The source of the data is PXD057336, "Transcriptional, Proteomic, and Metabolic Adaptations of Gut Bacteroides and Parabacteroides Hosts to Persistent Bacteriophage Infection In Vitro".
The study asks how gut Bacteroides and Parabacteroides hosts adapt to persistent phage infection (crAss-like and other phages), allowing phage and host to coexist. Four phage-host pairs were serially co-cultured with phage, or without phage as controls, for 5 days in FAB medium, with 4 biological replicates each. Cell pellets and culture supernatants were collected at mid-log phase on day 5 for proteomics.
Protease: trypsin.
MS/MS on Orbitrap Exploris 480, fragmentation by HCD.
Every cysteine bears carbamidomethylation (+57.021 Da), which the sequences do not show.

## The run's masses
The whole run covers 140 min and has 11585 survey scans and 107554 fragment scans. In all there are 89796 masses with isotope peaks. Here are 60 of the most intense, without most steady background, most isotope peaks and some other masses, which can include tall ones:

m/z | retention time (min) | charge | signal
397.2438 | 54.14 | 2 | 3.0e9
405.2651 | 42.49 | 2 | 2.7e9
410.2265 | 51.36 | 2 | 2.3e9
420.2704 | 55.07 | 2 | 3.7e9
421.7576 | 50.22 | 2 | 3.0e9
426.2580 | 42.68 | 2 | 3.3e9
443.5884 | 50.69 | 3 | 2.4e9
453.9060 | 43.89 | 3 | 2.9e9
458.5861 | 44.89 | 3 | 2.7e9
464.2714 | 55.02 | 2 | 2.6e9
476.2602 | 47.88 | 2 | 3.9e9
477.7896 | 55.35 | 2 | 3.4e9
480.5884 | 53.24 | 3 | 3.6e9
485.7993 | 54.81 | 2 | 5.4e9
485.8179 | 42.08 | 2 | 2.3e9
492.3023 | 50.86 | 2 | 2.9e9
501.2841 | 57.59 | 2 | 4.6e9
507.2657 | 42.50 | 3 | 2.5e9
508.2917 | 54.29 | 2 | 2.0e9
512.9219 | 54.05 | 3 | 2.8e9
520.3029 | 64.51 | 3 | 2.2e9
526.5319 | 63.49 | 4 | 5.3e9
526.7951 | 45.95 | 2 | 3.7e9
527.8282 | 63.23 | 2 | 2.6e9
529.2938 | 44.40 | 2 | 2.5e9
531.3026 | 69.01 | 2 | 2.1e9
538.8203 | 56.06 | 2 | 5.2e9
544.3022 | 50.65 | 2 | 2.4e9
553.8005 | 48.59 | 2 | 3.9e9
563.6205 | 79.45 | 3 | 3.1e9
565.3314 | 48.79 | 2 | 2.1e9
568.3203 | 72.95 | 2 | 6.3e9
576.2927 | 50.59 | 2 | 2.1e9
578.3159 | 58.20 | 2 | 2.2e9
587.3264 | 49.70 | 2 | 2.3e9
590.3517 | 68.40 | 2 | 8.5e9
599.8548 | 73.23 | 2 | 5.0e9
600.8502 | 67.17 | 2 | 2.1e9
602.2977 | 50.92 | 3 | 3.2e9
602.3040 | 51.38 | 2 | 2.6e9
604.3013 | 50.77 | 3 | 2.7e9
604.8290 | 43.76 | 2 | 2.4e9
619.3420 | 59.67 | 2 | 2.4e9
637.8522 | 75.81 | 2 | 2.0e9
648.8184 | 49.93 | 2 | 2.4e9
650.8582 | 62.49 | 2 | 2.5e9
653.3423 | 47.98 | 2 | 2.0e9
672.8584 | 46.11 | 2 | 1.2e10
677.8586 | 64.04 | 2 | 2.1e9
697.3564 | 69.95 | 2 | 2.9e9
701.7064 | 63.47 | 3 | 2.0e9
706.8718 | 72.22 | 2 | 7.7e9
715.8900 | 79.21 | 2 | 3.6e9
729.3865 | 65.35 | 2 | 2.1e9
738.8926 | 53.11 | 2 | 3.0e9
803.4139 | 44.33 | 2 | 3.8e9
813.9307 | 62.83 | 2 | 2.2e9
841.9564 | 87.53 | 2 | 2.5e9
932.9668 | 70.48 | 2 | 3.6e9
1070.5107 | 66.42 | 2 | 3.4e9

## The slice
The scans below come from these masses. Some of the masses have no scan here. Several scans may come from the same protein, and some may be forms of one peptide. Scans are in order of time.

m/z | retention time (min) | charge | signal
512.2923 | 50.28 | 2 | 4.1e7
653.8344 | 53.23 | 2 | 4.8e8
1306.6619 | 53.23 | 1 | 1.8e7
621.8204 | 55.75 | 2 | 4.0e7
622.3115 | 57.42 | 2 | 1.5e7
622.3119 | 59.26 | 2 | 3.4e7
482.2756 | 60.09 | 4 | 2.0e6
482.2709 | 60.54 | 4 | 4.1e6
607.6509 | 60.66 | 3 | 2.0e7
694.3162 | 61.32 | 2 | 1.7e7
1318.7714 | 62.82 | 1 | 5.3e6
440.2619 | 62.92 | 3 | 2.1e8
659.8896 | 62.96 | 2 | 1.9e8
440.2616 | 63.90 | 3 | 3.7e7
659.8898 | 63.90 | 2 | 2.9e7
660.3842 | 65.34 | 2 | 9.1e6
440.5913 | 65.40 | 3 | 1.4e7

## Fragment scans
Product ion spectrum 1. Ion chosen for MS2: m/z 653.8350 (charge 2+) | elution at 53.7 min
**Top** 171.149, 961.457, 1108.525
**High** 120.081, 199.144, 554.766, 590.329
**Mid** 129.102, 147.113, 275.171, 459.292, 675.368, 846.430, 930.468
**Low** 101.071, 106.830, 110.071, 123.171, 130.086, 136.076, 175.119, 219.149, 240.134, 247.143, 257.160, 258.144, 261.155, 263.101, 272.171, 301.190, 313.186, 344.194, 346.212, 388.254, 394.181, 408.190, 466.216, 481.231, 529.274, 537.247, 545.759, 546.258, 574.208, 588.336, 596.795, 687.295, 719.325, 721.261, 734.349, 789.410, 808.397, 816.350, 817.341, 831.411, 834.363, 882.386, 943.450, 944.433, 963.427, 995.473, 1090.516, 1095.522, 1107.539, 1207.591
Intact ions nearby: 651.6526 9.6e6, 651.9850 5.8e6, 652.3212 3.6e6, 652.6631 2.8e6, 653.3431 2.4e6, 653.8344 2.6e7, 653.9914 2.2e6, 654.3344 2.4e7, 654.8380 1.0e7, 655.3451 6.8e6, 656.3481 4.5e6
What it could be:
  VVFN(deam)GNSEAIQK (high, 99%)
From: DUF4988 domain-containing protein (DWX27_08200, A0A412P9Z9, Bacteroides intestinalis)
Peak labels: 147.113 y(1), 275.171 y(2), 388.254 y(3), 459.292 y(4), 588.336 y(5), 675.368 y(6), 789.410 y(7), 846.430 y(8), 961.457 y(9), 481.231 y(9)^2, 1108.525 y(10), 554.766 y(10)^2, 1207.591 y(11), 199.144 b(2), 346.212 b(3), 129.102 y(1)-H2O, 130.086 y(1)-NH3, 257.160 y(2)-H2O, 258.144 y(2)-NH3, 943.450 y(9)-H2O, 944.433 y(9)-NH3, 1090.516 y(10)-H2O, 545.759 y(10)-H2O^2, 546.258 y(10)-NH3^2, 171.149 a(2), 219.149 internal VF-CO, 247.143 internal VF, 263.101 internal FN(deam), 313.186 internal AIQ, 101.071 Imm-Q, 120.081 Imm-F

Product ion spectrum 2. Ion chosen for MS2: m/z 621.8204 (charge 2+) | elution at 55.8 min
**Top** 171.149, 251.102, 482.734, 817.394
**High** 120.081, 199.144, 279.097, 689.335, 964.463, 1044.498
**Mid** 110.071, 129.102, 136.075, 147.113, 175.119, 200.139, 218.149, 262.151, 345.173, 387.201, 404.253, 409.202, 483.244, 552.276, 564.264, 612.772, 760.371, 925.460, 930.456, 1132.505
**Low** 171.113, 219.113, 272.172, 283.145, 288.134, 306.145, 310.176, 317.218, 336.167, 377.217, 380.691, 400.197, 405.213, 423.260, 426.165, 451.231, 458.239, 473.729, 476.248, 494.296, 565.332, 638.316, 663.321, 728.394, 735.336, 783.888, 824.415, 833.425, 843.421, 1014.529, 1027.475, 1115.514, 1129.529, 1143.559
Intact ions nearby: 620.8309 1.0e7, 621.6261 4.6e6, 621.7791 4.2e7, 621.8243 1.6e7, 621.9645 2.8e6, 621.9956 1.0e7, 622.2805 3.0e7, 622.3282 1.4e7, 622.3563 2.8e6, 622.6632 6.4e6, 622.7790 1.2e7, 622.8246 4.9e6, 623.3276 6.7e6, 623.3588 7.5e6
What it could be:
  VVNSDYAAIYK (high, 99%)
From: DUF4988 domain-containing protein (DWX27_08200, A0A412P9Z9, Bacteroides intestinalis)
Peak labels: 147.113 y(1), 310.176 y(2), 423.260 y(3), 494.296 y(4), 565.332 y(5), 728.394 y(6), 843.421 y(7), 930.456 y(8), 1044.498 y(9), 1143.559 y(10), 199.144 b(2), 129.102 y(1)-H2O, 1027.475 y(9)-NH3, 171.149 a(2), 306.145 internal YAA, 136.075 Imm-Y
Apparently also in the isolation window: DYFGAHTFER, charge 2, m/z 621.78; its peaks: 175.119 y(1), 279.097 b(2), 426.165 b(3), 451.231 y(3), 552.276 y(4), 689.335 y(5), 760.371 y(6), 817.394 y(7), 964.463 y(8)

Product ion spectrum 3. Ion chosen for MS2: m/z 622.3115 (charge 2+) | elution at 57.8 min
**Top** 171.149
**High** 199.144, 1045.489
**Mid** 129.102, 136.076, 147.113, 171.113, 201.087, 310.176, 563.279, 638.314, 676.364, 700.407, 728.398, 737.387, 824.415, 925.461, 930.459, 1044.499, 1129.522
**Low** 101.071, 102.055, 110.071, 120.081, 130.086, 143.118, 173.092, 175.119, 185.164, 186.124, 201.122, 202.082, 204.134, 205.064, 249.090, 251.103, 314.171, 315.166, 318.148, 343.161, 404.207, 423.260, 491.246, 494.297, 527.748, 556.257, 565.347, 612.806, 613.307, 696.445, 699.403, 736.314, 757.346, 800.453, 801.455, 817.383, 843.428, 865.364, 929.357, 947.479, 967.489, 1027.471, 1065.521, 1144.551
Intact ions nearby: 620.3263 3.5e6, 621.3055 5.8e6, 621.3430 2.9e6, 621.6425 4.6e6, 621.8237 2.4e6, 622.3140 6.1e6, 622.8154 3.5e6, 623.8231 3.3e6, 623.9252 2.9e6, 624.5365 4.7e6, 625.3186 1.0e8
Compared with scan 2, the neutral mass is about 0.98 Da heavier. Recurring here: that scan's b(2), y(1), y(2), y(3), y(4), y(6), y(7) and y(8). Moved by the same mass: that scan's y(9) to 1045.489, y(10) to 1144.551.
What it could be:
  VVN(deam)SDYAAIYK (high, 99%)
From: DUF4988 domain-containing protein (DWX27_08200, A0A412P9Z9, Bacteroides intestinalis)
Peak labels: 147.113 y(1), 310.176 y(2), 423.260 y(3), 494.297 y(4), 728.398 y(6), 843.428 y(7), 930.459 y(8), 1045.489 y(9), 1144.551 y(10), 199.144 b(2), 314.171 b(3), 129.102 y(1)-H2O, 130.086 y(1)-NH3, 1027.471 y(9)-H2O, 171.149 a(2), 613.307 p-H2O^2, 136.076 Imm-Y

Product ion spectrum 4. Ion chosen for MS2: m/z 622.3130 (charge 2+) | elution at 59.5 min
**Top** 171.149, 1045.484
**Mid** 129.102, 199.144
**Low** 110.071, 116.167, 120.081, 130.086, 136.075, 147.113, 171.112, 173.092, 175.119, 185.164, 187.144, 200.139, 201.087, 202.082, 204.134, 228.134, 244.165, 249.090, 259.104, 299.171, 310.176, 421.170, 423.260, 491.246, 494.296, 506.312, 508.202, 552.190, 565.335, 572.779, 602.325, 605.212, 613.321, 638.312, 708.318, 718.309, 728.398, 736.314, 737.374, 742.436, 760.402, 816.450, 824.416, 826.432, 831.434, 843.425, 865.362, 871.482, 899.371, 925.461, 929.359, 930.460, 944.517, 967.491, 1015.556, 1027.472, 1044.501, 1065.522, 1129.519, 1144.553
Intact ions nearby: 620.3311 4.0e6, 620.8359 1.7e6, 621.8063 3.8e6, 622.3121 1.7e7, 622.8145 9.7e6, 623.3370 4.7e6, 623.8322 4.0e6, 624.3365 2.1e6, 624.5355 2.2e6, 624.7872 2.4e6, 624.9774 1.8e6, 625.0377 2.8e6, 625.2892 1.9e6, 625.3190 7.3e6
The same precursor as scan 3, but 2 min later. The peaks in common include scan 3's y(2), y(3), y(4), y(6), y(7), y(8), y(9) and y(10).
What it could be:
  VVN(deam)SDYAAIYK (high, 99%)
From: DUF4988 domain-containing protein (DWX27_08200, A0A412P9Z9, Bacteroides intestinalis)
Peak labels: 147.113 y(1), 310.176 y(2), 423.260 y(3), 494.296 y(4), 565.335 y(5), 728.398 y(6), 843.425 y(7), 930.460 y(8), 1045.484 y(9), 1144.553 y(10), 572.779 y(10)^2, 199.144 b(2), 129.102 y(1)-H2O, 130.086 y(1)-NH3, 1027.472 y(9)-H2O, 171.149 a(2), 421.170 internal DYAA, 136.075 Imm-Y

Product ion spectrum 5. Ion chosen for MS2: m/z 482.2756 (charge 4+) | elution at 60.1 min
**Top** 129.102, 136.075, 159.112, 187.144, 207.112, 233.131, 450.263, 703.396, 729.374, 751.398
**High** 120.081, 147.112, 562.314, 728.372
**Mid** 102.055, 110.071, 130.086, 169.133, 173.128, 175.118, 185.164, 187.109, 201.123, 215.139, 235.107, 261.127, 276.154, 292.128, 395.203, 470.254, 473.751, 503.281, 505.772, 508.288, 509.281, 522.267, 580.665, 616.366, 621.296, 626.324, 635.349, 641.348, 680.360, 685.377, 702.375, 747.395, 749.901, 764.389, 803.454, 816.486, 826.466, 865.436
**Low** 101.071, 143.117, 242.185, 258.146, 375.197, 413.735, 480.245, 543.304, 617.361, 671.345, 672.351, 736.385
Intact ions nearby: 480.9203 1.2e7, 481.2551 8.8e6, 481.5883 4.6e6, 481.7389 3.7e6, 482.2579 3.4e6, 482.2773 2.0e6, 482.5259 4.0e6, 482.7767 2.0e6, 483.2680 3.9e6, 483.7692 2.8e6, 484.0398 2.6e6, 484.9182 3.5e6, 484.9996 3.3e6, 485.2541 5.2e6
What it could be:
  SVLKEFVLANAKDAGVHK (fairly high, 90%)
From: DUF4988 domain-containing protein (DWX27_08200, A0A412P9Z9, Bacteroides intestinalis)
Peak labels: 147.112 y(1), 626.324 y(6), 470.254 y(9)^2, 505.772 y(10)^2, 562.314 y(11)^2, 685.377 y(13)^2, 749.901 y(14)^2, 580.665 y(16)^3, 187.109 b(2), 129.102 y(1)-H2O, 130.086 y(1)-NH3, 450.263 b(8)-NH3^2, 159.112 a(2), 102.055 Imm-E, 110.071 Imm-H, 120.081 Imm-F
Apparently also in the isolation window: SFGYIYGR, charge 2, m/z 481.74; its peaks: 175.118 y(1), 235.107 b(2), 292.128 b(3), 395.203 y(3), 508.288 y(4), 671.345 y(5), 728.372 y(6)

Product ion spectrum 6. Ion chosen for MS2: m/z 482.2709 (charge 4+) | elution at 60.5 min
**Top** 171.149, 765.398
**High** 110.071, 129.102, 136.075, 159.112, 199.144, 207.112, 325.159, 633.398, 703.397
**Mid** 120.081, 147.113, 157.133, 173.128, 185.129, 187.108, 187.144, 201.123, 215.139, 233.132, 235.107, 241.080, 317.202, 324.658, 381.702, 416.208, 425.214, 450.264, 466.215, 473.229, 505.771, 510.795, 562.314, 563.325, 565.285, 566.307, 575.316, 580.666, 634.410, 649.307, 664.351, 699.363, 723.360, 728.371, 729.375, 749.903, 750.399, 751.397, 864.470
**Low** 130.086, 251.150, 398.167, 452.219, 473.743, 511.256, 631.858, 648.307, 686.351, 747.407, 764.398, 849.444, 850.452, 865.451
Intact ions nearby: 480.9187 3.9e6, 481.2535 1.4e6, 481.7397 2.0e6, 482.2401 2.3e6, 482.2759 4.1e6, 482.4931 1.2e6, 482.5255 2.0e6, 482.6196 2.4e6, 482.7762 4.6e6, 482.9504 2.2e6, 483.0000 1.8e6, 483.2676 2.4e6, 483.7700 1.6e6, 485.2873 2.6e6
The same precursor as scan 5 and at about the same time. Shared peaks include that scan's b(2), y(1), y(10)^2, y(11)^2, y(14)^2 and y(16)^3.
What it could be:
  SVLKEFVLANAKDAGVHK (fairly high, 90%)
From: DUF4988 domain-containing protein (DWX27_08200, A0A412P9Z9, Bacteroides intestinalis)
Peak labels: 147.113 y(1), 505.771 y(10)^2, 562.314 y(11)^2, 749.903 y(14)^2, 580.666 y(16)^3, 187.108 b(2), 129.102 y(1)-H2O, 130.086 y(1)-NH3, 450.264 b(8)-NH3^2, 159.112 a(2), 110.071 Imm-H, 120.081 Imm-F, 750.399 y(14)^2 13C
Apparently also in the isolation window: VVTVVGMMK, charge 2, m/z 482.27; its peaks: 199.144 b(2), 466.215 y(4), 565.285 y(5), 664.351 y(6), 765.398 y(7), 864.470 y(8)

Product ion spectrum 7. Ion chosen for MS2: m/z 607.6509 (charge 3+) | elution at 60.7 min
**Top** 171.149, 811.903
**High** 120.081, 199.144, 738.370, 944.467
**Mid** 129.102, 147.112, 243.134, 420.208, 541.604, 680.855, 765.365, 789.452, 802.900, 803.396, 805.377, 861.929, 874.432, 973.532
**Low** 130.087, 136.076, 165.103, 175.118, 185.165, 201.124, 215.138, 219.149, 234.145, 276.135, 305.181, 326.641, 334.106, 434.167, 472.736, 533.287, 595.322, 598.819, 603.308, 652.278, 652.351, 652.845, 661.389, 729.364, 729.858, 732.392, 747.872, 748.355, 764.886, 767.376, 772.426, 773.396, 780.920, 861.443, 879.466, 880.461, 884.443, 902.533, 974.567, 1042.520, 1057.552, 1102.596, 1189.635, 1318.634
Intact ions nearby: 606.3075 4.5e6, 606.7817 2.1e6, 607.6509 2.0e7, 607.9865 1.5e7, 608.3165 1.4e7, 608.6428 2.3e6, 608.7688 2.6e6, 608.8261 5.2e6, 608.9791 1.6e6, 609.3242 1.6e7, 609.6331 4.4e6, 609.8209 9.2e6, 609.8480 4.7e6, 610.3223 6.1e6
Compared with scan 1, the neutral mass is about 514.28 Da heavier. Recurring here: scan 1's b(2) and y(1). Shifted by that mass, divided by the ion's charge: that scan's y(2) to 789.452 (y(7) here), y(3) to 902.533 (y(8) here), y(5) to 1102.596 (y(10) here), y(6) to 1189.635 (y(11) here), y(9)^2 to 738.370 (y(14)^2 here).
What it could be:
  VVFN(deam)GNSEAIQKIDASK (high, 99%)
From: DUF4988 domain-containing protein (DWX27_08200, A0A412P9Z9, Bacteroides intestinalis)
Peak labels: 147.112 y(1), 234.145 y(2), 305.181 y(3), 420.208 y(4), 533.287 y(5), 661.389 y(6), 789.452 y(7), 902.533 y(8), 1102.596 y(10), 1189.635 y(11), 595.322 y(11)^2, 652.351 y(12)^2, 680.855 y(13)^2, 738.370 y(14)^2, 811.903 y(15)^2, 541.604 y(15)^3, 861.443 y(16)^2, 199.144 b(2), 129.102 y(1)-H2O, 130.087 y(1)-NH3, 772.426 y(7)-NH3, 729.364 y(14)-H2O^2, 729.858 y(14)-NH3^2, 802.900 y(15)-H2O^2, 803.396 y(15)-NH3^2, 171.149 a(2), 434.167 internal FN(deam)GN, 120.081 Imm-F

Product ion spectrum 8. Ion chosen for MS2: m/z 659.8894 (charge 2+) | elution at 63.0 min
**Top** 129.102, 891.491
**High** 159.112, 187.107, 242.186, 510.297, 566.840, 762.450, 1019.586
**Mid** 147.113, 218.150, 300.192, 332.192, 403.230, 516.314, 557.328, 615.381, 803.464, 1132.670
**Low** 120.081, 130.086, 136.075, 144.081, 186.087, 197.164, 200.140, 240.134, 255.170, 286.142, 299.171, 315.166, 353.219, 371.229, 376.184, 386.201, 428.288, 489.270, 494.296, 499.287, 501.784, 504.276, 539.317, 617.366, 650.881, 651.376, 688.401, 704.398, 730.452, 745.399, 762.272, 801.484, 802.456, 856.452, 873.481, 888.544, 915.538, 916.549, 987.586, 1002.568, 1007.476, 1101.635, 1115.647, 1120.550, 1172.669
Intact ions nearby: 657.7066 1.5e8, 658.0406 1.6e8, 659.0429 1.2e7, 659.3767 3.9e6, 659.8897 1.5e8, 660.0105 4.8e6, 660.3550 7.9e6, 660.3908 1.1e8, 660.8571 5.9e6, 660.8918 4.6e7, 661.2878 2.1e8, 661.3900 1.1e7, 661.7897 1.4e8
What it could be:
  SVLKEFVLANAK (high, 99%)
From: DUF4988 domain-containing protein (DWX27_08200, A0A412P9Z9, Bacteroides intestinalis)
Peak labels: 147.113 y(1), 218.150 y(2), 332.192 y(3), 403.230 y(4), 516.314 y(5), 615.381 y(6), 762.450 y(7), 891.491 y(8), 1019.586 y(9), 510.297 y(9)^2, 1132.670 y(10), 566.840 y(10)^2, 187.107 b(2), 300.192 b(3), 428.288 b(4), 557.328 b(5), 704.398 b(6), 803.464 b(7), 916.549 b(8), 987.586 b(9), 494.296 b(9)^2, 1101.635 b(10), 1172.669 b(11), 129.102 y(1)-H2O, 130.086 y(1)-NH3, 200.140 y(2)-H2O, 315.166 y(3)-NH3, 386.201 y(4)-NH3, 499.287 y(5)-NH3, 873.481 y(8)-H2O, 1002.568 y(9)-NH3, 501.784 y(9)-NH3^2, 1115.647 y(10)-NH3, 539.317 b(5)-H2O, 159.112 a(2), 650.881 p-H2O^2, 651.376 p-NH3^2, 186.087 internal AN, 242.186 internal LK, 299.171 internal LAN, 353.219 internal LKE-H2O, 371.229 internal LKE, 376.184 internal EFV, 489.270 internal EFVL, 120.081 Imm-F

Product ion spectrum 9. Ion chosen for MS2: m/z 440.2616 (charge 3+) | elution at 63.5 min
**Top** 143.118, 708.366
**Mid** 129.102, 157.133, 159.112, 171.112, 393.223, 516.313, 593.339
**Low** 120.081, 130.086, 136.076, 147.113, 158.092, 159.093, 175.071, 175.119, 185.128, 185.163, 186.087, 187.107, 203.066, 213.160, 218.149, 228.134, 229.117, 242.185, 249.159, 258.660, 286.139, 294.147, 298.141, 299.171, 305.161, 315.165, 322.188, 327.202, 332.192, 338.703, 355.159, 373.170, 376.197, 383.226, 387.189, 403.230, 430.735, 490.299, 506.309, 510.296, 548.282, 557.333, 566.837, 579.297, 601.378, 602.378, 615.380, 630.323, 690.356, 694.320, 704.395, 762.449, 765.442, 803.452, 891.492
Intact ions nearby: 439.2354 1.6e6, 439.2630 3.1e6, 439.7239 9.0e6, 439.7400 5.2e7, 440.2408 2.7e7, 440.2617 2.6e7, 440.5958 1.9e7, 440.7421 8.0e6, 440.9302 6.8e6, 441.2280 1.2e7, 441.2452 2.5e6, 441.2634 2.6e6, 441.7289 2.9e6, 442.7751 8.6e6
Same neutral mass as scan 8, in a different charge state and at about the same time. Recurring here: that scan's y(3), y(4), y(5), y(6), y(7), y(8), y(9)^2 and y(10)^2.
What it could be:
  SVLKEFVLANAK (high, 99%)
From: DUF4988 domain-containing protein (DWX27_08200, A0A412P9Z9, Bacteroides intestinalis)
Peak labels: 147.113 y(1), 218.149 y(2), 332.192 y(3), 403.230 y(4), 516.313 y(5), 258.660 y(5)^2, 615.380 y(6), 762.449 y(7), 891.492 y(8), 510.296 y(9)^2, 566.837 y(10)^2, 187.107 b(2), 557.333 b(5), 704.395 b(6), 129.102 y(1)-H2O, 130.086 y(1)-NH3, 315.165 y(3)-NH3, 159.112 a(2), 299.171 internal LAN, 120.081 Imm-F
Apparently also in the isolation window: GIDSLAFR, charge 2, m/z 439.74; its peaks: 171.112 b(2), 175.119 y(1), 286.139 b(3), 322.188 y(2), 373.170 b(4), 393.223 y(3), 506.309 y(4), 593.339 y(5), 708.366 y(6)

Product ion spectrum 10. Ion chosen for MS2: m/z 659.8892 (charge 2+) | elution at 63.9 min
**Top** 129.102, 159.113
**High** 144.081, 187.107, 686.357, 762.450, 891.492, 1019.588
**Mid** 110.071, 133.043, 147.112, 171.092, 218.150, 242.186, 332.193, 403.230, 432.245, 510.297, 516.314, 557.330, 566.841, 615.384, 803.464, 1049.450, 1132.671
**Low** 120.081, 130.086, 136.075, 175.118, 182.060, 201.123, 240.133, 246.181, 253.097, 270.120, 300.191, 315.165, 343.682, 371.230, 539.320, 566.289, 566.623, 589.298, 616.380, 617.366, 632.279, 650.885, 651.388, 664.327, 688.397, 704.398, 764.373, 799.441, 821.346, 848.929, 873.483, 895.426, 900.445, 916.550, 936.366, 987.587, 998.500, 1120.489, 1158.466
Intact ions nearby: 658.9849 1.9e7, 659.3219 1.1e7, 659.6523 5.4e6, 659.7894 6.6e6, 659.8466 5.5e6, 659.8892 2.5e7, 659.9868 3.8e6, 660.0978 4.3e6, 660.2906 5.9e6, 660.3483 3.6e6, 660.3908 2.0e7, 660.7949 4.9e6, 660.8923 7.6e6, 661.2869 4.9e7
The same precursor as scan 8. Shared peaks include scan 8's y(5), y(6), y(7), y(8), y(9), y(9)^2, y(10) and y(10)^2.
What it could be:
  SVLKEFVLANAK (high, 99%)
From: DUF4988 domain-containing protein (DWX27_08200, A0A412P9Z9, Bacteroides intestinalis)
Peak labels: 147.112 y(1), 218.150 y(2), 332.193 y(3), 403.230 y(4), 516.314 y(5), 615.384 y(6), 762.450 y(7), 891.492 y(8), 1019.588 y(9), 510.297 y(9)^2, 1132.671 y(10), 566.841 y(10)^2, 616.380 y(11)^2, 187.107 b(2), 300.191 b(3), 557.330 b(5), 704.398 b(6), 803.464 b(7), 916.550 b(8), 987.587 b(9), 129.102 y(1)-H2O, 130.086 y(1)-NH3, 201.123 y(2)-NH3, 315.165 y(3)-NH3, 873.483 y(8)-H2O, 539.320 b(5)-H2O, 159.113 a(2), 650.885 p-H2O^2, 242.186 internal LK, 371.230 internal LKE, 120.081 Imm-F, 651.388 p-H2O^2 13C

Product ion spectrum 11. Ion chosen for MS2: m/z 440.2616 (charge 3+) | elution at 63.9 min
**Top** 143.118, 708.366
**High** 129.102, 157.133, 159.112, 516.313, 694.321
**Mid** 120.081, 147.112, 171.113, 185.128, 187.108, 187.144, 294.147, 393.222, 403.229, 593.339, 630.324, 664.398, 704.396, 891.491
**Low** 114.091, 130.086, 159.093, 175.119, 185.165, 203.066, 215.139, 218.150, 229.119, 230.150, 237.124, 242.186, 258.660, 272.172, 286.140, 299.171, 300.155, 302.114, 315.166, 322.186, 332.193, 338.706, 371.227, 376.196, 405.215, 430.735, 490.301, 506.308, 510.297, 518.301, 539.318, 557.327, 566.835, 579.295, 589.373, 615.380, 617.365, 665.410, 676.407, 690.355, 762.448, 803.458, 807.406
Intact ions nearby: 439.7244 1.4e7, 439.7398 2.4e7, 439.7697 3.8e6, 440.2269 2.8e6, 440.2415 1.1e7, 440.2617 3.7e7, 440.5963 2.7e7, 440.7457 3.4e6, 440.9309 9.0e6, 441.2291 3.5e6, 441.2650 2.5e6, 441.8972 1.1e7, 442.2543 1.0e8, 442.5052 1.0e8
Same precursor as scan 9 and at about the same time. Shared peaks include that scan's y(4), y(5), y(5)^2, y(6), y(7), y(8), y(9)^2 and y(10)^2.
What it could be:
  SVLKEFVLANAK (high, 99%)
From: DUF4988 domain-containing protein (DWX27_08200, A0A412P9Z9, Bacteroides intestinalis)
Peak labels: 147.112 y(1), 218.150 y(2), 332.193 y(3), 403.229 y(4), 516.313 y(5), 258.660 y(5)^2, 615.380 y(6), 762.448 y(7), 891.491 y(8), 510.297 y(9)^2, 566.835 y(10)^2, 187.108 b(2), 557.327 b(5), 704.396 b(6), 803.458 b(7), 129.102 y(1)-H2O, 130.086 y(1)-NH3, 315.166 y(3)-NH3, 539.318 b(5)-H2O, 159.112 a(2), 299.171 internal LAN, 371.227 internal LKE, 405.215 internal KEF, 120.081 Imm-F
Apparently also in the isolation window: GIDSLAFR, charge 2, m/z 439.74; its peaks: 171.113 b(2), 175.119 y(1), 286.140 b(3), 322.186 y(2), 393.222 y(3), 506.308 y(4), 593.339 y(5), 708.366 y(6)

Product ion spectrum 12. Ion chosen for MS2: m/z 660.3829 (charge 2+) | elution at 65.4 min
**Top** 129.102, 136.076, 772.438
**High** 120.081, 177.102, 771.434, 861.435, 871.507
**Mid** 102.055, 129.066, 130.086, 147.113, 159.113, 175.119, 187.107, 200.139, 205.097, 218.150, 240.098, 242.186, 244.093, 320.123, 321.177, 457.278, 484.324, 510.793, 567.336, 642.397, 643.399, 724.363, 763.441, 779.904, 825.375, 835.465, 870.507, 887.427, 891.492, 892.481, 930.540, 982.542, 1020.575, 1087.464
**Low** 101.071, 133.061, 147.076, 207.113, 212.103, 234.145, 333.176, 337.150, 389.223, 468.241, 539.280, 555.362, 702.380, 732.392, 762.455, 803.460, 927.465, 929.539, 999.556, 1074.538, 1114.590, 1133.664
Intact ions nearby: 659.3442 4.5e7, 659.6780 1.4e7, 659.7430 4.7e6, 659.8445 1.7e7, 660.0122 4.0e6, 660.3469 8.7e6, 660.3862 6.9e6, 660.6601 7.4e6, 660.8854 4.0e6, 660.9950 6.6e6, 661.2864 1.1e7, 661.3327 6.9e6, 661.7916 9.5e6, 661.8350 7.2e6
Relative to scan 8, the neutral mass is about 0.99 Da heavier. The peaks in common include scan 8's b(2), b(7), y(1) and y(2). Shifted by that mass, divided by the ion's charge: that scan's y(3) to 333.176, y(7) to 763.441, y(8) to 892.481, y(9) to 1020.575, y(9)^2 to 510.793.
What it could be:
  SVLKEFVLAN(deam)AK (high, 98%)
From: DUF4988 domain-containing protein (DWX27_08200, A0A412P9Z9, Bacteroides intestinalis)
Peak labels: 147.113 y(1), 218.150 y(2), 333.176 y(3), 763.441 y(7), 892.481 y(8), 1020.575 y(9), 510.793 y(9)^2, 1133.664 y(10), 567.336 y(10)^2, 187.107 b(2), 803.460 b(7), 129.102 y(1)-H2O, 130.086 y(1)-NH3, 200.139 y(2)-H2O, 159.113 a(2), 102.055 Imm-E, 120.081 Imm-F

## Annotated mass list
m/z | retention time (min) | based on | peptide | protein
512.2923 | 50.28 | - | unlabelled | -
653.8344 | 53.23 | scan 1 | VVFN(deam)GNSEAIQK | DUF4988 domain-containing protein (A0A412P9Z9)
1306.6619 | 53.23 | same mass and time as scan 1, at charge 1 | VVFN(deam)GNSEAIQK | DUF4988 domain-containing protein (A0A412P9Z9)
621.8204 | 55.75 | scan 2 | VVNSDYAAIYK | DUF4988 domain-containing protein (A0A412P9Z9)
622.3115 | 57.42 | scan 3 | VVN(deam)SDYAAIYK | DUF4988 domain-containing protein (A0A412P9Z9)
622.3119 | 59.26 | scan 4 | VVN(deam)SDYAAIYK | DUF4988 domain-containing protein (A0A412P9Z9)
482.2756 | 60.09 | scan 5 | SVLKEFVLANAKDAGVHK | DUF4988 domain-containing protein (A0A412P9Z9)
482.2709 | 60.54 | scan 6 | SVLKEFVLANAKDAGVHK | DUF4988 domain-containing protein (A0A412P9Z9)
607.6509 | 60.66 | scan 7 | VVFN(deam)GNSEAIQKIDASK | DUF4988 domain-containing protein (A0A412P9Z9)
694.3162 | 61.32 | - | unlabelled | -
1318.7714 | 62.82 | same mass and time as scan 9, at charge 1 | SVLKEFVLANAK | DUF4988 domain-containing protein (A0A412P9Z9)
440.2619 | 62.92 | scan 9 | SVLKEFVLANAK | DUF4988 domain-containing protein (A0A412P9Z9)
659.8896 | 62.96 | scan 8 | SVLKEFVLANAK | DUF4988 domain-containing protein (A0A412P9Z9)
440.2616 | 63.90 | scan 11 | SVLKEFVLANAK | DUF4988 domain-containing protein (A0A412P9Z9)
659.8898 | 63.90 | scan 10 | SVLKEFVLANAK | DUF4988 domain-containing protein (A0A412P9Z9)
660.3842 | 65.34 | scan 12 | SVLKEFVLAN(deam)AK | DUF4988 domain-containing protein (A0A412P9Z9)
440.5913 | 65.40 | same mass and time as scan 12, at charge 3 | SVLKEFVLAN(deam)AK | DUF4988 domain-containing protein (A0A412P9Z9)

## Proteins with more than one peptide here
- Scans 1, 2, 3, 4, 5, 6, 7, 8, 9, 10, 11 and 12: 5 peptides of DUF4988 domain-containing protein (DWX27_08200, A0A412P9Z9, Bacteroides intestinalis). These scans cover residues 297-313 and 331-359 of its 963 residues.